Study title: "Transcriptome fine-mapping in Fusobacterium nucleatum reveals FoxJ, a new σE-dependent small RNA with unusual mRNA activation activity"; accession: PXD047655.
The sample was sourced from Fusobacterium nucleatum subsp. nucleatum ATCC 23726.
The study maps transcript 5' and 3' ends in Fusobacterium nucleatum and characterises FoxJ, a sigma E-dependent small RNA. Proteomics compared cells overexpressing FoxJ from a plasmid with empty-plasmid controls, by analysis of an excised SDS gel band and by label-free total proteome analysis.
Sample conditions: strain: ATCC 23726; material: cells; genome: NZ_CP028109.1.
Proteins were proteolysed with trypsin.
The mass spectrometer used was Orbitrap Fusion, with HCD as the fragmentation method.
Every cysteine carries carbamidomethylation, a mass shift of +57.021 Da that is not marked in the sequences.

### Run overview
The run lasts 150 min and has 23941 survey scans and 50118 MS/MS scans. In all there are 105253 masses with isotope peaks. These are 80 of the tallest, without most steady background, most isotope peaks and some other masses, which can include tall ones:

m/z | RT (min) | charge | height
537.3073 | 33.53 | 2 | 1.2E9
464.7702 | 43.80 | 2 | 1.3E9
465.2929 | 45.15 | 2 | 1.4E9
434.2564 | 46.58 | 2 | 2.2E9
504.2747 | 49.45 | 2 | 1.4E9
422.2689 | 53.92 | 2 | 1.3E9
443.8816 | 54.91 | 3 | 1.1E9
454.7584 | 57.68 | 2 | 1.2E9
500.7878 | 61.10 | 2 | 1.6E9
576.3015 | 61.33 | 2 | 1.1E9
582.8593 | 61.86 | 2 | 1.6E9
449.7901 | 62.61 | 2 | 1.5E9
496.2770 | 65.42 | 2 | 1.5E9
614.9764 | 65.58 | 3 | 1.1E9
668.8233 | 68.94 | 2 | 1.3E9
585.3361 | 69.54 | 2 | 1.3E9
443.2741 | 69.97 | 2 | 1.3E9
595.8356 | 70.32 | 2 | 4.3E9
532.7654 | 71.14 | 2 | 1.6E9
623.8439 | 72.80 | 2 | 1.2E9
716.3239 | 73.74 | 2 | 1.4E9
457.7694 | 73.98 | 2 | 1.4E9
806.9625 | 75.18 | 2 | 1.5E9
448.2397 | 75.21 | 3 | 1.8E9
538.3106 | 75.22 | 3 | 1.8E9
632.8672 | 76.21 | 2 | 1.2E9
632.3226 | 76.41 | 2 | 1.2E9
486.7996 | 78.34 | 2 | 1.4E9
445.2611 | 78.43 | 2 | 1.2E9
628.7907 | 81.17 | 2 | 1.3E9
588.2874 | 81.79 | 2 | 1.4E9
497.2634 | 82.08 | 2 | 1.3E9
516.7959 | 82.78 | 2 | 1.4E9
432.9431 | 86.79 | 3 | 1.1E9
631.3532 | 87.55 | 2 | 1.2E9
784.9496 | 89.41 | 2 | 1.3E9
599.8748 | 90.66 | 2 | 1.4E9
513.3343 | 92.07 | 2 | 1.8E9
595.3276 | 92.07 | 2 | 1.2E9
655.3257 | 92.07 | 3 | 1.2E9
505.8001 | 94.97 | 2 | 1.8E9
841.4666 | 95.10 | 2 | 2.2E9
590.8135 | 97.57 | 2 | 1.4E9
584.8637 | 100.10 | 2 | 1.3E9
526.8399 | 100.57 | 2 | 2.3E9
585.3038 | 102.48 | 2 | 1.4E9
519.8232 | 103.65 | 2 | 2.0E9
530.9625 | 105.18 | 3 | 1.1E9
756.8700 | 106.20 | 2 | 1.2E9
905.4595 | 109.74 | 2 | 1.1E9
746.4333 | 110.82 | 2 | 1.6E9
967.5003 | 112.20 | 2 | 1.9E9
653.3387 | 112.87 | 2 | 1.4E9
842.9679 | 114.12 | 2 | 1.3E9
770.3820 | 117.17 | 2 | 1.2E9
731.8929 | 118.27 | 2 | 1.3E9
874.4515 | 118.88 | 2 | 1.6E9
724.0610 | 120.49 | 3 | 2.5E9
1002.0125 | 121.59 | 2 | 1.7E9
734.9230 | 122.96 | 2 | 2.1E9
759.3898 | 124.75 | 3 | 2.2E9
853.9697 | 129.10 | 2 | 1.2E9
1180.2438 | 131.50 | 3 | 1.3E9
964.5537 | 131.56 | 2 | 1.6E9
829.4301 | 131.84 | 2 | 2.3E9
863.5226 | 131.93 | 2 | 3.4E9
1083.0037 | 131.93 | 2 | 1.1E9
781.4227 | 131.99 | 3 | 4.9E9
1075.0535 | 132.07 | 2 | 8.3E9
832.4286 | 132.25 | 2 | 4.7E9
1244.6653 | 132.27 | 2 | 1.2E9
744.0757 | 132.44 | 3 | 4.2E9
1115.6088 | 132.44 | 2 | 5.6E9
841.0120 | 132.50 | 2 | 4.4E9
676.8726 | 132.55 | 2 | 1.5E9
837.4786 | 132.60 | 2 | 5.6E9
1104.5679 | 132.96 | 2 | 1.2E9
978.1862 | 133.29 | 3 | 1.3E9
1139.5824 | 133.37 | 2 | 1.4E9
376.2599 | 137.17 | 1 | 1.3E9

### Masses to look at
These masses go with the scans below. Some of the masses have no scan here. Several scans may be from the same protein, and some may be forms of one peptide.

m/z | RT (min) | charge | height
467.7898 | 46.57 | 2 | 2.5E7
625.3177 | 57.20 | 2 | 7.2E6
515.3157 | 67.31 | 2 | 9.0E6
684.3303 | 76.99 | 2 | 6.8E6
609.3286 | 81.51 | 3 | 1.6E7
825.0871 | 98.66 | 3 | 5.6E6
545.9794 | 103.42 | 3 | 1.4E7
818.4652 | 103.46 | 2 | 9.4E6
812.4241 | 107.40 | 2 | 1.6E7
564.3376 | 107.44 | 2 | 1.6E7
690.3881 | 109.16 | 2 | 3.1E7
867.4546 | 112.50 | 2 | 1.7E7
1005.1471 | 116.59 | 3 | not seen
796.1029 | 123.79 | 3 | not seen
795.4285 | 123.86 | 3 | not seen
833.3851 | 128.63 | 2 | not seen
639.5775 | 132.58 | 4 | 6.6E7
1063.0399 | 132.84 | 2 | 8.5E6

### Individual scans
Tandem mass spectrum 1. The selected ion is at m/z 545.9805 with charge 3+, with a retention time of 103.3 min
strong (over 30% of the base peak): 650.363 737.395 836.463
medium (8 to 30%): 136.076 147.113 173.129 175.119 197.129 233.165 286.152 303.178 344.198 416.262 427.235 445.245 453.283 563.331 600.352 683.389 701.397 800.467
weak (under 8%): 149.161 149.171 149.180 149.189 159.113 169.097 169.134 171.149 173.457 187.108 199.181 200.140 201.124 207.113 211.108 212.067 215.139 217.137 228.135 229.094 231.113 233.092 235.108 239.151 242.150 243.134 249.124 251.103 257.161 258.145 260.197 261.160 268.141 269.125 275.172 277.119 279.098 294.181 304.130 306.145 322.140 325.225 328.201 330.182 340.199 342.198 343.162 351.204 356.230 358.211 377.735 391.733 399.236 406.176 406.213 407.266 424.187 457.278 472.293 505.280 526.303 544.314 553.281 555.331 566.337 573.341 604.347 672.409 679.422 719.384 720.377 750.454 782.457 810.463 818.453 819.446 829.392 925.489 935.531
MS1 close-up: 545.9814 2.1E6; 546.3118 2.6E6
Assignment: GAKPVFTVVSSFIQR [99%]
Fragment annotation: 175.119 (y1); 303.178 (y2); 416.262 (y3); 563.331 (y4); 650.363 (y5); 737.395 (y6); 836.463 (y7); 935.531 (y8); 257.161 (b3); 453.283 (b5); 600.352 (b6); 701.397 (b7); 351.204 (b7++); 800.467 (b8); 286.152 (y2-NH3); 399.236 (y3-NH3); 719.384 (y6-H2O); 818.453 (y7-H2O); 239.151 (b3-H2O); 169.097 (b4-NH3++); 683.389 (b7-H2O); 342.198 (b7-H2O++); 782.457 (b8-H2O); 391.733 (b8-H2O++); 159.113 (internal-VS-CO); 169.134 (internal-PV-CO); 173.129 (internal-TV-CO); 187.108 (internal-VS); 197.129 (internal-PV); 200.140 (internal-AK); 201.124 (internal-TV); 207.113 (internal-SF-CO); 231.113 (internal-FT-H2O); 233.165 (internal-FI-CO); 235.108 (internal-SF); 242.150 (internal-IQ); 249.124 (internal-FT); 261.160 (internal-FI); 304.130 (internal-SSF-H2O); 322.140 (internal-SSF); 325.225 (internal-KPV); 344.198 (internal-PVF); 445.245 (internal-PVFT); 472.293 (internal-KPVF); 544.314 (internal-PVFTV)

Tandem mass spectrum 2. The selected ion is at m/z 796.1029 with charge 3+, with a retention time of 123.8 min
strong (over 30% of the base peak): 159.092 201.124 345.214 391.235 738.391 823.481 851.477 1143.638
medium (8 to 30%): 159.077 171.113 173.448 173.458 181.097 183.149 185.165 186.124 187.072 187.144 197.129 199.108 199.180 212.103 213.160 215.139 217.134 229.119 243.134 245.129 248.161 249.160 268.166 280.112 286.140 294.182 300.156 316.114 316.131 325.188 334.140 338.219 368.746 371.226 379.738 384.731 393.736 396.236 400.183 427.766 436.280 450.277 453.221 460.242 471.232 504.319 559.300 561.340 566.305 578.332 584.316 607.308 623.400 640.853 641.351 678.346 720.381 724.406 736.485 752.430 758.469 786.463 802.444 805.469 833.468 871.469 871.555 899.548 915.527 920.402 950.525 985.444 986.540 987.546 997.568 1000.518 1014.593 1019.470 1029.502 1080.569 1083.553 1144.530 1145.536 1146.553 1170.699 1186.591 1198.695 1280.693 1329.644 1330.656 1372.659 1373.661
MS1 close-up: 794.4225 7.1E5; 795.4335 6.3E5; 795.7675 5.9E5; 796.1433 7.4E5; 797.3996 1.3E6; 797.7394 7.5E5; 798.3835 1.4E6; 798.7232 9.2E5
Assignment: RKPLQYILGEWEFYGLPFK with an M+2 precursor [99%]
Fragment annotation: 294.182 (y2); 391.235 (y3); 504.319 (y4); 561.340 (y5); 724.406 (y6); 871.469 (y7); 1000.518 (y8); 1186.591 (y9); 1372.659 (y11); 623.400 (b5); 786.463 (b6); 393.736 (b6++); 899.548 (b7); 450.277 (b7++); 1198.695 (b10); 384.731 (b6-H2O++); 758.469 (a6); 871.555 (a7); 1170.699 (a10); 268.166 (internal-GLP); 300.156 (internal-LGE); 159.092 (imm(W)); 1373.661 (y11 iso1)

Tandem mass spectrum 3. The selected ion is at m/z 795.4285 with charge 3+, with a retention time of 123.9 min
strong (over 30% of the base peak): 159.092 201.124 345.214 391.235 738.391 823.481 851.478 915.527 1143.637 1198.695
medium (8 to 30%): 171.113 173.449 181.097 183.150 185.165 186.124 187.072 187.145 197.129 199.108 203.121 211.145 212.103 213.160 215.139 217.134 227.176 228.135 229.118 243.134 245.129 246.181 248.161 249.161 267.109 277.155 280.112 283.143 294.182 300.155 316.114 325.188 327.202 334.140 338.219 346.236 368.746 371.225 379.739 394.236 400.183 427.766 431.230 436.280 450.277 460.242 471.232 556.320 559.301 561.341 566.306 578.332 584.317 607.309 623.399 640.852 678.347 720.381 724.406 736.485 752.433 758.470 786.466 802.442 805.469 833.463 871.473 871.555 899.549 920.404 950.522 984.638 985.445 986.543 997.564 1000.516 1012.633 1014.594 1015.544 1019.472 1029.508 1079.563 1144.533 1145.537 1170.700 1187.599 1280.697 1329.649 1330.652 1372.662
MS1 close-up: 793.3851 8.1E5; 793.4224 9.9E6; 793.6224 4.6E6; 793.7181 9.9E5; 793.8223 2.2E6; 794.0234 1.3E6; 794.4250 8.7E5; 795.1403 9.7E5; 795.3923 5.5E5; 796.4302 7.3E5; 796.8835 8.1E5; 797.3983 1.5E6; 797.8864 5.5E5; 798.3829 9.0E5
Assignment: RKPLQYILGEWEFYGLPFK [99%]
Fragment annotation: 294.182 (y2); 391.235 (y3); 561.341 (y5); 724.406 (y6); 871.473 (y7); 1000.516 (y8); 1372.662 (y11); 623.399 (b5); 786.466 (b6); 899.549 (b7); 450.277 (b7++); 1012.633 (b8); 1198.695 (b10); 277.155 (y2-NH3); 758.470 (a6); 871.555 (a7); 984.638 (a8); 1170.700 (a10); 300.155 (internal-LGE); 431.230 (internal-YGLP); 159.092 (imm(W))

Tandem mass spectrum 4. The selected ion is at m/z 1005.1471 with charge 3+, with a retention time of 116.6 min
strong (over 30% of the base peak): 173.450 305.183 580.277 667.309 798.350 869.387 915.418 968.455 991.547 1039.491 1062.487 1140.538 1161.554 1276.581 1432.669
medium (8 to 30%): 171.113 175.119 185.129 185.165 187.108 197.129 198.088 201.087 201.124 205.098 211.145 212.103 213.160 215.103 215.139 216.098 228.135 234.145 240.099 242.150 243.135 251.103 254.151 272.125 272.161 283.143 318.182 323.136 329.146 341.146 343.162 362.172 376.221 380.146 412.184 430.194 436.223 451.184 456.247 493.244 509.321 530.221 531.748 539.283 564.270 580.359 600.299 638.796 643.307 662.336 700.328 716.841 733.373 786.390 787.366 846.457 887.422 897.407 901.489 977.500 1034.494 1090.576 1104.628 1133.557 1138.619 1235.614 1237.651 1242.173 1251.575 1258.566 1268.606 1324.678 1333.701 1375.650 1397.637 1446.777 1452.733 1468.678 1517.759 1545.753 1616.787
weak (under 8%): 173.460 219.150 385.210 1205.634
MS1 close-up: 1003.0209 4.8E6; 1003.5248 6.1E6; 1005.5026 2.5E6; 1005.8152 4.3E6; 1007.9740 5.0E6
Assignment: ERDELGSQFVDVGIAEQTAVAMSSGMASK [99%]
Fragment annotation: 234.145 (y2); 305.183 (y3); 436.223 (y4); 493.244 (y5); 580.277 (y6); 667.309 (y7); 798.350 (y8); 869.387 (y9); 968.455 (y10); 1039.491 (y11); 1140.538 (y12); 1268.606 (y13); 1397.637 (y14); 1468.678 (y15); 530.221 (b4); 643.307 (b5); 700.328 (b6); 787.366 (b7); 915.418 (b8); 1062.487 (b9); 531.748 (b9++); 1161.554 (b10); 1276.581 (b11); 638.796 (b11++); 1375.650 (b12); 1432.669 (b13); 716.841 (b13++); 1545.753 (b14); 1616.787 (b15); 1251.575 (y13-NH3); 897.407 (b8-H2O); 1258.566 (b11-H2O); 887.422 (a8); 1034.494 (a9); 1133.557 (a10); 1517.759 (a14); 171.113 (internal-LG); 185.129 (internal-IA); 187.108 (internal-VD-CO); 198.088 (internal-SQ-H2O); 201.087 (internal-AE); 215.103 (internal-VD); 215.139 (internal-EL-CO); 216.098 (internal-SQ); 242.150 (internal-GIA); 243.135 (internal-EL); 254.151 (internal-TAV-H2O); 272.125 (internal-DVG); 272.161 (internal-TAV); 329.146 (internal-AEQ); 362.172 (internal-FVD); 385.210 (internal-DVGI); 430.194 (internal-AEQT)

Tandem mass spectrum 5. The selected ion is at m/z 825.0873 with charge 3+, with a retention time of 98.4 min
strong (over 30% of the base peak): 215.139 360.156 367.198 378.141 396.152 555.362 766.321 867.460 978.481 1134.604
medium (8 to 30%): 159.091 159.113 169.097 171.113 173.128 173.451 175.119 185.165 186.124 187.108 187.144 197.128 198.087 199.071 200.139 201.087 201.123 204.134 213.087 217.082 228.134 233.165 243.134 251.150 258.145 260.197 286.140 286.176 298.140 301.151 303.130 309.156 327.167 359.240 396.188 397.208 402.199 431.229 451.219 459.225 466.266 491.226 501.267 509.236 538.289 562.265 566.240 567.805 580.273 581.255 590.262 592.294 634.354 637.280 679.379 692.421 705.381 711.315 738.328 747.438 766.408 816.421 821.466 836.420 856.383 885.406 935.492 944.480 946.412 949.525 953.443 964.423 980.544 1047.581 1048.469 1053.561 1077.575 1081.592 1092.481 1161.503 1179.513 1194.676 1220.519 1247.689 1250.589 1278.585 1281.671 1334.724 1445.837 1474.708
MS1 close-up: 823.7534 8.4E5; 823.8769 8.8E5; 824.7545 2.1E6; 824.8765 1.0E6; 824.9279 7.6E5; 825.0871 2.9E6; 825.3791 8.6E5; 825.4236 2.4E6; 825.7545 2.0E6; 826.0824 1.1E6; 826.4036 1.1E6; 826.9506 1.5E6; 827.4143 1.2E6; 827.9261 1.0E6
Assignment: EEHLAMLEWSIGQQEHPVAIR [90%]
Fragment annotation: 175.119 (y1); 359.240 (y3); 555.362 (y5); 692.421 (y6); 821.466 (y7); 949.525 (y8); 1077.575 (y9); 1134.604 (y10); 567.805 (y10++); 1247.689 (y11); 1334.724 (y12); 396.152 (b3); 509.236 (b4); 580.273 (b5); 711.315 (b6); 953.443 (b8); 816.421 (y14-H2O++); 378.141 (b3-H2O); 491.226 (b4-H2O); 562.265 (b5-H2O); 258.145 (internal-SIG); 159.091 (imm(W))
Probable co-eluting peptide: MYRDAEPTQSVLTITSNVVYGK, charge 3, m/z 824.76; its peaks: 204.134 (y2); 367.198 (y3); 466.266 (y4); 566.240 (b4); 637.280 (b5); 679.379 (y6); 766.321 (b6); 766.408 (y7); 867.460 (y8); 964.423 (b8); 980.544 (y9); 1081.592 (y10); 1092.481 (b9); 1179.513 (b10); 1194.676 (y11); 1278.585 (b11)

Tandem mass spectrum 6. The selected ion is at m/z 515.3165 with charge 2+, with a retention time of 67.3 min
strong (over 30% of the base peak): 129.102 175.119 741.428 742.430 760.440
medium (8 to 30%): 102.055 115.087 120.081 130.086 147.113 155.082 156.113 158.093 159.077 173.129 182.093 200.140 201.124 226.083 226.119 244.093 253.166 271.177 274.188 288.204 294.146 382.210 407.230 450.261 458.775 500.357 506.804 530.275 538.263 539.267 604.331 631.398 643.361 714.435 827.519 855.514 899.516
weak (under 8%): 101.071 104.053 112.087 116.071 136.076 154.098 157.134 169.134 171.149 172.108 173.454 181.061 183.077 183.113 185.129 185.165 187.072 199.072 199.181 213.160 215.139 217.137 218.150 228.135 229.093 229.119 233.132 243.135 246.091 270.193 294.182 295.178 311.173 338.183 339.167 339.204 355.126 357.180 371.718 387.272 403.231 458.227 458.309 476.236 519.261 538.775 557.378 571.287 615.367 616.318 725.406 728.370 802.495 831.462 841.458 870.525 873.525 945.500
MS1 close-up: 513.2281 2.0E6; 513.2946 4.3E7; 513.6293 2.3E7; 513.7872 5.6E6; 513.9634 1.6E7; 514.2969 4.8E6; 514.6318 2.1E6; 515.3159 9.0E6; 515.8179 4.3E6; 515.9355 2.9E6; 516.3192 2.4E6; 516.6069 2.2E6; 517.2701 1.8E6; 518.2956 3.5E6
Assignment: IREMLVLR [99%]
Fragment annotation: 175.119 (y1); 288.204 (y2); 387.272 (y3); 500.357 (y4); 631.398 (y5); 760.440 (y6); 458.775 (y7++); 270.193 (b2); 530.275 (b4); 643.361 (b5); 742.430 (b6); 371.718 (b6++); 855.514 (b7); 158.093 (y1-NH3); 271.177 (y2-NH3); 899.516 (y7-NH3); 450.261 (y7-NH3++); 253.166 (b2-NH3); 382.210 (b3-NH3); 725.406 (b6-NH3); 615.367 (a5); 714.435 (a6); 827.519 (a7); 506.804 (prec-NH3++); 102.055 (imm(E)); 104.053 (imm(M)); 112.087 (imm(R-NH3))
Probable co-eluting peptide: ENLIMNNIKEEAK, charge 3, m/z 515.94; its peaks: 147.113 (y1); 218.150 (y2); 244.093 (b2); 357.180 (b3); 476.236 (y4); 604.331 (y5); 831.462 (y7); 945.500 (y8)

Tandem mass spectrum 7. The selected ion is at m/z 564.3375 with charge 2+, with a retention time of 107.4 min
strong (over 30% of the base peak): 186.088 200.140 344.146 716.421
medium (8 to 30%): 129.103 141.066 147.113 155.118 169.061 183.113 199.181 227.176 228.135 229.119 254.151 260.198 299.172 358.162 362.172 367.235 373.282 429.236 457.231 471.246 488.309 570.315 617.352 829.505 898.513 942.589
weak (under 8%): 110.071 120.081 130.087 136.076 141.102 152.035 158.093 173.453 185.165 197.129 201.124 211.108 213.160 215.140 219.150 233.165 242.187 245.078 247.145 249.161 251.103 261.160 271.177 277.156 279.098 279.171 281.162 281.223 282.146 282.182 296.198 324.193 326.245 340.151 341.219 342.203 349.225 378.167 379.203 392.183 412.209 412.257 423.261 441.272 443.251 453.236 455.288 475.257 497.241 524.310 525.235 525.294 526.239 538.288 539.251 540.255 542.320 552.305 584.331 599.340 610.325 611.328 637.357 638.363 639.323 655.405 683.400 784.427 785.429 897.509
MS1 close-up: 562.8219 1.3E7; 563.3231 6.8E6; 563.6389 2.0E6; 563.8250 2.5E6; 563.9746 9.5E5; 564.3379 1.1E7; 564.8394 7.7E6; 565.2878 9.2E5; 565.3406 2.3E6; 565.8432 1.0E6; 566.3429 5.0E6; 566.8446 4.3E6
Assignment: ANLIVEDLLK [99%]
Fragment annotation: 147.113 (y1); 260.198 (y2); 373.282 (y3); 488.309 (y4); 617.352 (y5); 716.421 (y6); 829.505 (y7); 942.589 (y8); 186.088 (b2); 299.172 (b3); 412.257 (b4); 129.103 (y1-H2O); 130.087 (y1-NH3); 242.187 (y2-H2O); 599.340 (y5-H2O); 169.061 (b2-NH3); 281.162 (b3-H2O); 282.146 (b3-NH3); 158.093 (a2); 271.177 (a3); 324.193 (internal-IVE-H2O); 326.245 (internal-LIV); 340.151 (internal-EDL-H2O); 342.203 (internal-IVE); 344.146 (internal-VED); 358.162 (internal-EDL); 455.288 (internal-LIVE); 457.231 (internal-IVED); 471.246 (internal-EDLL)
Probable co-eluting peptide: NILFVDYLK, charge 2, m/z 562.82; its peaks: 228.135 (b2); 341.219 (b3); 423.261 (y3); 538.288 (y4); 637.357 (y5); 784.427 (y6); 897.509 (y7)

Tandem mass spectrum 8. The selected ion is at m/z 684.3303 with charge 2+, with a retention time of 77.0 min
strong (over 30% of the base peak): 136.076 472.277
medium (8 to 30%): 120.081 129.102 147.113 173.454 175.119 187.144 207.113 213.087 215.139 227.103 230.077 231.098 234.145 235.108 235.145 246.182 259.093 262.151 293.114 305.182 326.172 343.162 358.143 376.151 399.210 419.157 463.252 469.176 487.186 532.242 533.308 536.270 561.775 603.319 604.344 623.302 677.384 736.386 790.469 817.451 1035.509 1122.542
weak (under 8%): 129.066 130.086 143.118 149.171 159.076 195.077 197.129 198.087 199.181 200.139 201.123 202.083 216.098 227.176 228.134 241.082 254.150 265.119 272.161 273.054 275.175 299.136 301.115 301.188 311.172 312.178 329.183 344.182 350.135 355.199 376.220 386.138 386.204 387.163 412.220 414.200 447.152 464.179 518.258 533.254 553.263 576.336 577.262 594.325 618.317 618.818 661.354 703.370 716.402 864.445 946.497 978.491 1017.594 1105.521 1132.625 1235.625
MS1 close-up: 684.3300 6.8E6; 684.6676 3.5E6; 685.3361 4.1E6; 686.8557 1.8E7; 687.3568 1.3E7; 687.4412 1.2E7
Assignment: EEYETLMPEVK [90%]
Fragment annotation: 147.113 (y1); 246.182 (y2); 472.277 (y4); 603.319 (y5); 716.402 (y6); 817.451 (y7); 946.497 (y8); 259.093 (b2); 129.102 (y1-H2O); 130.086 (y1-NH3); 241.082 (b2-H2O); 231.098 (a2); 326.172 (internal-PEV); 344.182 (internal-ETL); 358.143 (internal-MPE); 136.076 (imm(Y))

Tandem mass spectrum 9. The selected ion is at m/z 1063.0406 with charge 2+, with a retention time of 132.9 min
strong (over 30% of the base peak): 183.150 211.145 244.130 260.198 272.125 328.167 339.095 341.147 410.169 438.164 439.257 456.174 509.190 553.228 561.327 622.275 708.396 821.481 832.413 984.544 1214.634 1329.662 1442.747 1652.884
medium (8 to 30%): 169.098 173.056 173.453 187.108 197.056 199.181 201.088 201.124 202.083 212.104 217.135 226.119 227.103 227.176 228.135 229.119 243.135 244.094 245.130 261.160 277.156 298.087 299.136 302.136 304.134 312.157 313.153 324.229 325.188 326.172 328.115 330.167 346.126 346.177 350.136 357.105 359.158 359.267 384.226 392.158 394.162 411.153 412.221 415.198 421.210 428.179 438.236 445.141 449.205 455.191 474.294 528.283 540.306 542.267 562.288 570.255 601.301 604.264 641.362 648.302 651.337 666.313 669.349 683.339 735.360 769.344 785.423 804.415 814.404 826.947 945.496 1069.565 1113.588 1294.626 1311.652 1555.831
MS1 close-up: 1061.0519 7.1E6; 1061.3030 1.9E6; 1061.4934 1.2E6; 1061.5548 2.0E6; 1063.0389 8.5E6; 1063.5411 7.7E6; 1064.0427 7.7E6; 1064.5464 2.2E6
Assignment: N(deam)GVSNPLLDTEYIFSDVLK [95%]
Fragment annotation: 260.198 (y2); 359.267 (y3); 474.294 (y4); 561.327 (y5); 708.396 (y6); 821.481 (y7); 984.544 (y8); 1113.588 (y9); 1214.634 (y10); 1329.662 (y11); 1442.747 (y12); 1555.831 (y13); 1652.884 (y14); 826.947 (y14++); 173.056 (b2); 272.125 (b3); 359.158 (b4); 570.255 (b6); 683.339 (b7); 1311.652 (y11-H2O); 341.147 (b4-H2O); 455.191 (b5-H2O); 456.174 (b5-NH3); 553.228 (b6-NH3); 666.313 (b7-NH3); 244.130 (a3); 299.136 (internal-SNP); 302.136 (internal-SDV); 312.157 (internal-LDT-H2O); 324.229 (internal-PLL); 325.188 (internal-NPL); 328.115 (internal-DTE-H2O); 330.167 (internal-LDT); 346.126 (internal-DTE); 350.136 (internal-FSD); 394.162 (internal-TEY); 412.221 (internal-SNPL); 439.257 (internal-PLLD); 449.205 (internal-FSDV); 509.190 (internal-DTEY); 540.306 (internal-PLLDT); 669.349 (internal-PLLDTE)

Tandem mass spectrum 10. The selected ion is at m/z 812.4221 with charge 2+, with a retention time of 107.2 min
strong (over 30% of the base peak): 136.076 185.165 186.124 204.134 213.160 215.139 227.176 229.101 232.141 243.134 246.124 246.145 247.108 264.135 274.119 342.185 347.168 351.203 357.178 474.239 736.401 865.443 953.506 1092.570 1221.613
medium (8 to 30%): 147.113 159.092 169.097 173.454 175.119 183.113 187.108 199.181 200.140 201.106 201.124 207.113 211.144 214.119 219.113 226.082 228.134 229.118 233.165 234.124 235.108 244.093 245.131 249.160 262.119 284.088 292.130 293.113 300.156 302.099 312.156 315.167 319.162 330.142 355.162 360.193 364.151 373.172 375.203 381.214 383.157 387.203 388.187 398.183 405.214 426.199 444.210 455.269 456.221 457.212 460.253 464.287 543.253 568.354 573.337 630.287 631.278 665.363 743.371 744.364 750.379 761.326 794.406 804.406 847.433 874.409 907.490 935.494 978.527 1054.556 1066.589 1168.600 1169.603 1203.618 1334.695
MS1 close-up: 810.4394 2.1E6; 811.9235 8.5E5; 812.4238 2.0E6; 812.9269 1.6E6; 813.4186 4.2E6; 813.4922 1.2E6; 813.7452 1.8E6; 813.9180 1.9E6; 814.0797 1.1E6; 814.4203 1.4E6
Assignment: IENVNFIESNLFGK [99%]
Fragment annotation: 147.113 (y1); 204.134 (y2); 351.203 (y3); 464.287 (y4); 665.363 (y6); 794.406 (y7); 907.490 (y8); 1054.556 (y9); 1168.600 (y10); 243.134 (b2); 357.178 (b3); 186.124 (y2-H2O); 187.108 (y2-NH3); 215.139 (a2); 1169.603 (y10 iso1)

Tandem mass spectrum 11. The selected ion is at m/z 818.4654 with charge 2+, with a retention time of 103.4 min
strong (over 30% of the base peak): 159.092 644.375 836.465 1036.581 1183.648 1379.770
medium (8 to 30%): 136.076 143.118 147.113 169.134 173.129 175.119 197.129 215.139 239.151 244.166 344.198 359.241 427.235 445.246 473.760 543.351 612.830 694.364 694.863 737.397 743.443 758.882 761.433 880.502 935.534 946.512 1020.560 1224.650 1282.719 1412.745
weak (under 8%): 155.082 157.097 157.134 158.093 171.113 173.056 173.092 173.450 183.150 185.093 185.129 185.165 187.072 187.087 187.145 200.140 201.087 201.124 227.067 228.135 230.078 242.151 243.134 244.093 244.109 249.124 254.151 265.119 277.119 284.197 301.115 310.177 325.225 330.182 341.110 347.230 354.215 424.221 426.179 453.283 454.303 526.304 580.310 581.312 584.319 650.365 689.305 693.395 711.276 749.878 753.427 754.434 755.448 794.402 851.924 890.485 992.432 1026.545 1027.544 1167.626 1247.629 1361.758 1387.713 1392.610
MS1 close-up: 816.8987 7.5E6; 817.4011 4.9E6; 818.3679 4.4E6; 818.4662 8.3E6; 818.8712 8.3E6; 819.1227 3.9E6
Same neutral mass as scan 1, at another charge and at about the same time. The peaks in common include that scan's b5, y1, y5, y6, y7 and y8.
Assignment: GAKPVFTVVSSFIQR [99%]
Fragment annotation: 175.119 (y1); 650.365 (y5); 737.397 (y6); 836.465 (y7); 935.534 (y8); 1036.581 (y9); 1183.648 (y10); 1282.719 (y11); 1379.770 (y12); 754.434 (y13++); 354.215 (b4); 453.283 (b5); 158.093 (y1-NH3); 1361.758 (y12-H2O); 239.151 (b3-H2O); 325.225 (internal-KPV); 344.198 (internal-PVF); 445.246 (internal-PVFT)

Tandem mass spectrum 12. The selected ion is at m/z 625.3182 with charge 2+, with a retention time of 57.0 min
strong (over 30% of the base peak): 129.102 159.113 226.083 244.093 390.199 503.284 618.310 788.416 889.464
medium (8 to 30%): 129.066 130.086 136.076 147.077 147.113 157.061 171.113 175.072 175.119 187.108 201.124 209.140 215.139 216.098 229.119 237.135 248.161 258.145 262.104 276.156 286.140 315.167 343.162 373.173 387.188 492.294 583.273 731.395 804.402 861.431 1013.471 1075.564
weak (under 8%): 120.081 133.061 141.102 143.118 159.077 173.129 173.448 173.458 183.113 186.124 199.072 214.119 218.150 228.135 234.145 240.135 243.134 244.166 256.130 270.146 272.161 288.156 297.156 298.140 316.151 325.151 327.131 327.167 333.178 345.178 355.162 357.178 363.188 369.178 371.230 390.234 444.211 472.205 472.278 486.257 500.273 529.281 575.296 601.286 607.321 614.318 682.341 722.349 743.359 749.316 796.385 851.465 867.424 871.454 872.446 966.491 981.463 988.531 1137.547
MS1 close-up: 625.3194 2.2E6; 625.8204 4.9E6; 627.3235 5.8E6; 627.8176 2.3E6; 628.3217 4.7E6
Assignment: SSSVTGIDINEK [99%]
Fragment annotation: 147.113 (y1); 276.156 (y2); 390.199 (y3); 503.284 (y4); 618.310 (y5); 731.395 (y6); 788.416 (y7); 889.464 (y8); 988.531 (y9); 1075.564 (y10); 175.072 (b2); 262.104 (b3); 129.102 (y1-H2O); 130.086 (y1-NH3); 258.145 (y2-H2O); 373.173 (y3-NH3); 486.257 (y4-NH3); 601.286 (y5-NH3); 871.454 (y8-H2O); 529.281 (y10-H2O++); 157.061 (b2-H2O); 244.093 (b3-H2O); 343.162 (b4-H2O); 444.211 (b5-H2O); 614.318 (b7-H2O); 147.077 (a2); 143.118 (internal-GI-CO); 159.077 (internal-TG); 159.113 (internal-SV-CO); 171.113 (internal-GI); 173.129 (internal-VT-CO); 183.113 (internal-VT-H2O); 187.108 (internal-SV); 201.124 (internal-VT); 228.135 (internal-IN); 229.119 (internal-ID); 270.146 (internal-SVT-H2O); 272.161 (internal-TGI); 286.140 (internal-GID); 288.156 (internal-SVT); 345.178 (internal-SVTG); 357.178 (internal-INE); 371.230 (internal-VTGI); 387.188 (internal-TGID); 472.205 (internal-DINE)

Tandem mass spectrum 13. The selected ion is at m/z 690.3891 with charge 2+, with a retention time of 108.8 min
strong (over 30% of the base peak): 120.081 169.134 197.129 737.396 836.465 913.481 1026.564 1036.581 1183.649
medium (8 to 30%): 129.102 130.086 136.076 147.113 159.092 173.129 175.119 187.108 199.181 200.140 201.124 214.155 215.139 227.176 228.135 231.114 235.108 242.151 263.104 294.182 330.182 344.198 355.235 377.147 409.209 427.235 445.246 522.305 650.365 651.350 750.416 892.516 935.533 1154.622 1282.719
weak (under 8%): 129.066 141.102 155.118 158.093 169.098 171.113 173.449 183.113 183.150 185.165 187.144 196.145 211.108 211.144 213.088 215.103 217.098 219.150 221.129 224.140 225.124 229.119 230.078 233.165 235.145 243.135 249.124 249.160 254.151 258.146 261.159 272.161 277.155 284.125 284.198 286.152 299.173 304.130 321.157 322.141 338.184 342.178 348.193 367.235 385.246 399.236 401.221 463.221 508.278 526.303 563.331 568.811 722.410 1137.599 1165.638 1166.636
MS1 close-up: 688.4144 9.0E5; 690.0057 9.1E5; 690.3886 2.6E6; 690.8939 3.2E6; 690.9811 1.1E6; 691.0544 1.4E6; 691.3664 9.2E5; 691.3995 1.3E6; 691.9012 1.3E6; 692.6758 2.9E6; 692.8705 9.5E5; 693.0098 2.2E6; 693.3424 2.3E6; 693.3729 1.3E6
Against scan 11, the neutral mass is about 256.15 Da lighter. Shared peaks include that scan's y1, y5, y6, y7, y8, y9, y10 and y11. Moved by the same mass: scan 11's b5 to 197.129 (b2 here).
Assignment: PVFTVVSSFIQR [99%]
Fragment annotation: 175.119 (y1); 563.331 (y4); 650.365 (y5); 737.396 (y6); 836.465 (y7); 935.533 (y8); 1036.581 (y9); 1183.649 (y10); 1282.719 (y11); 197.129 (b2); 344.198 (b3); 445.246 (b4); 158.093 (y1-NH3); 286.152 (y2-NH3); 399.236 (y3-NH3); 1165.638 (y10-H2O); 427.235 (b4-H2O); 526.303 (b5-H2O); 169.134 (a2); 169.098 (internal-VS-H2O); 173.129 (internal-TV-CO); 183.113 (internal-TV-H2O); 187.108 (internal-VS); 201.124 (internal-TV); 214.155 (internal-IQ-CO); 217.098 (internal-SF-H2O); 221.129 (internal-FT-CO); 231.114 (internal-FT-H2O); 233.165 (internal-FI-CO); 235.108 (internal-SF); 242.151 (internal-IQ); 249.124 (internal-FT); 261.159 (internal-FI); 304.130 (internal-SSF-H2O); 322.141 (internal-SSF); 330.182 (internal-VFT-H2O); 348.193 (internal-VFT); 120.081 (imm(F)); 1166.636 (y10-H2O iso1)

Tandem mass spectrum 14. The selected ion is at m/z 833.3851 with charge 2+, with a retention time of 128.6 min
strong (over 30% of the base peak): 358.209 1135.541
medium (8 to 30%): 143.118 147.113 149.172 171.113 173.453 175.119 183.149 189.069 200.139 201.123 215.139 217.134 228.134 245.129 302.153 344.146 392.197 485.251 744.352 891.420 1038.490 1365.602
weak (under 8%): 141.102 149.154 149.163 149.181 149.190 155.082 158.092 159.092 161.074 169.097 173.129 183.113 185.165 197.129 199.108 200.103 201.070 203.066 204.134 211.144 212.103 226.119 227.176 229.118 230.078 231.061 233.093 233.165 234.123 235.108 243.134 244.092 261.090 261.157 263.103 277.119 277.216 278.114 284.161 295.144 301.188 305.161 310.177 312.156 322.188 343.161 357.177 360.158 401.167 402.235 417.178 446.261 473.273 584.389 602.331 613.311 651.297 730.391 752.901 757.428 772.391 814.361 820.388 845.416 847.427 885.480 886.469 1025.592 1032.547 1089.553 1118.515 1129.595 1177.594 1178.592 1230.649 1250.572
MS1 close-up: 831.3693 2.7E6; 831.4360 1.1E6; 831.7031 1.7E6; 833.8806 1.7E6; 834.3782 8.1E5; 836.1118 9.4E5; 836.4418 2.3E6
Assignment: MGLNDPFFMQYFR [99%]
Fragment annotation: 175.119 (y1); 322.188 (y2); 485.251 (y3); 613.311 (y4); 744.352 (y5); 891.420 (y6); 1038.490 (y7); 1135.541 (y8); 1250.572 (y9); 189.069 (b2); 302.153 (b3); 158.092 (y1-NH3); 305.161 (y2-NH3); 1118.515 (y8-NH3); 161.074 (a2); 343.161 (internal-LND); 360.158 (internal-DPF); 392.197 (internal-PFF); 651.297 (internal-PFFMQ); 814.361 (internal-PFFMQY)

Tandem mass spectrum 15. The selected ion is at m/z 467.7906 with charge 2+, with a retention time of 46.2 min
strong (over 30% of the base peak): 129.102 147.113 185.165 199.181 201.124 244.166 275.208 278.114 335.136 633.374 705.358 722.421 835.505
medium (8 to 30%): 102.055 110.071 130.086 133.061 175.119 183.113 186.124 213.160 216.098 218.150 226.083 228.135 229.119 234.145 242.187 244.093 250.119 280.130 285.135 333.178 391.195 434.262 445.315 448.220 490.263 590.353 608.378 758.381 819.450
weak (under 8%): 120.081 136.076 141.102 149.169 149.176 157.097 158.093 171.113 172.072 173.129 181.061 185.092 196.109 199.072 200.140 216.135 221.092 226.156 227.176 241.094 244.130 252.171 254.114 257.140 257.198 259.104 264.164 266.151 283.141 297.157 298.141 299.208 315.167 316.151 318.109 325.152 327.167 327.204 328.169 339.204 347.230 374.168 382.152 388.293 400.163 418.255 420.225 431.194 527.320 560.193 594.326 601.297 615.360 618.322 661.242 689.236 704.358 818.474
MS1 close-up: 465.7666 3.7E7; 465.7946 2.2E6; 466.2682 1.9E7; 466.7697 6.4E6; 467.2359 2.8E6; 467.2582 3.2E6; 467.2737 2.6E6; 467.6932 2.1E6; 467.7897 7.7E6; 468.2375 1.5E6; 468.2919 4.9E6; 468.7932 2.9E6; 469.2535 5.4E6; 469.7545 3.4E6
Assignment: VLNYGLKK [99%]
Fragment annotation: 147.113 (y1); 275.208 (y2); 388.293 (y3); 445.315 (y4); 608.378 (y5); 722.421 (y6); 835.505 (y7); 418.255 (y7++); 213.160 (b2); 327.204 (b3); 490.263 (b4); 129.102 (y1-H2O); 130.086 (y1-NH3); 257.198 (y2-H2O); 818.474 (y7-NH3); 185.165 (a2); 299.208 (a3); 335.136 (internal-NYG); 448.220 (internal-LNYG); 136.076 (imm(Y))
Probable co-eluting peptide: DLSQVTDR, charge 2, m/z 467.23; its peaks: 175.119 (y1); 229.119 (b2); 316.151 (b3); 391.195 (y3); 618.322 (y5); 705.358 (y6)

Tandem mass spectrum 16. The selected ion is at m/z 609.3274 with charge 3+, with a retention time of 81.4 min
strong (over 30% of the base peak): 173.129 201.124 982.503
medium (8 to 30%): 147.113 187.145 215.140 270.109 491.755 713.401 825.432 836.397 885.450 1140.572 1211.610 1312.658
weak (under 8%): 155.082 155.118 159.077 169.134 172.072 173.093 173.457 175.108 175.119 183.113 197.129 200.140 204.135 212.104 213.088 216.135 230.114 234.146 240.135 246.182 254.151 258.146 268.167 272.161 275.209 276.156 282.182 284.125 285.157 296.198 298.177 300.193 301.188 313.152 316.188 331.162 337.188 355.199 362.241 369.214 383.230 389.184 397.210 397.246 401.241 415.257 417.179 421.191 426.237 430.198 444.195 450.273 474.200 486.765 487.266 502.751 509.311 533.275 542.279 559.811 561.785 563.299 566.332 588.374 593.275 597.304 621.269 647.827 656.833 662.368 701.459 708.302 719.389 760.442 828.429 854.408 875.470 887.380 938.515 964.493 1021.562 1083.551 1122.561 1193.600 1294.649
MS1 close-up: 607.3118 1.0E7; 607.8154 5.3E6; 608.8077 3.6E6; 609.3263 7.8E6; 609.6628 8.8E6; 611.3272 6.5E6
Assignment: TVVTITAGTPGDFGFSKK [99%]
Fragment annotation: 147.113 (y1); 275.209 (y2); 362.241 (y3); 509.311 (y4); 566.332 (y5); 713.401 (y6); 828.429 (y7); 885.450 (y8); 982.503 (y9); 491.755 (y9++); 1083.551 (y10); 542.279 (y10++); 1140.572 (y11); 1211.610 (y12); 1312.658 (y13); 656.833 (y13++); 201.124 (b2); 300.193 (b3); 401.241 (b4); 964.493 (y9-H2O); 533.275 (y10-H2O++); 1122.561 (y11-H2O); 561.785 (y11-H2O++); 1193.600 (y12-H2O); 597.304 (y12-H2O++); 1294.649 (y13-H2O); 647.827 (y13-H2O++); 183.113 (b2-H2O); 282.182 (b3-H2O); 383.230 (b4-H2O); 173.129 (a2); 155.082 (internal-PG); 159.077 (internal-GT); 173.093 (internal-TA); 187.145 (internal-TI-CO); 197.129 (internal-TI-H2O); 212.104 (internal-TAG-H2O); 215.140 (internal-TI); 216.135 (internal-SK); 230.114 (internal-TAG); 270.109 (internal-PGD); 298.177 (internal-TIT-H2O); 313.152 (internal-GTPG); 316.188 (internal-TIT); 331.162 (internal-TAGT); 415.257 (internal-VTIT); 417.179 (internal-PGDF); 474.200 (internal-PGDFG); 621.269 (internal-PGDFGF)

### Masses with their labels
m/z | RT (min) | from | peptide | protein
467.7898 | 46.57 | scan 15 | VLNYGLKK | dxs
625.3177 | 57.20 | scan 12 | SSSVTGIDINEK | prmC
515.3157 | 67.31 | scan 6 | IREMLVLR | prmC
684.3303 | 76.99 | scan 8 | EEYETLMPEVK | prmC
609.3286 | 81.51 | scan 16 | TVVTITAGTPGDFGFSKK | dxs
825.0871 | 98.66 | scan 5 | EEHLAMLEWSIGQQEHPVAIR | dxs
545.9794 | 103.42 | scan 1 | GAKPVFTVVSSFIQR | dxs
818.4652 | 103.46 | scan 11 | GAKPVFTVVSSFIQR | dxs
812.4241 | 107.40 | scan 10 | IENVNFIESNLFGK | prmC
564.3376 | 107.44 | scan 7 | ANLIVEDLLK | dxs
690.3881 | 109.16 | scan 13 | PVFTVVSSFIQR | dxs
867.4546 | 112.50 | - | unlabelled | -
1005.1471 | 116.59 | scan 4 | ERDELGSQFVDVGIAEQTAVAMSSGMASK | dxs
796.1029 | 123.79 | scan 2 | RKPLQYILGEWEFYGLPFK with an M+2 precursor | prmC
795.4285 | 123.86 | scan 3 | RKPLQYILGEWEFYGLPFK | prmC
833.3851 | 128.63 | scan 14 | MGLNDPFFMQYFR | gsiC
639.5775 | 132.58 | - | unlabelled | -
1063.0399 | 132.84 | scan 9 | N(deam)GVSNPLLDTEYIFSDVLK | prmC

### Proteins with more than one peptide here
- Scans 1, 4, 5, 7, 11, 13, 15 and 16: 7 peptides of 1-deoxy-D-xylulose-5-phosphate synthase (dxs, D5RBB8). These scans cover residues 297-358, 415-435, 547-554 and 573-582 of its 583 residues.
- Scans 2, 3, 6, 8, 9, 10 and 12: 6 peptides of Release factor glutamine methyltransferase (prmC, D5RBT7). These scans cover residues 99-117, 139-146, 150-168, 219-230, 244-257 and 277-287 of its 383 residues.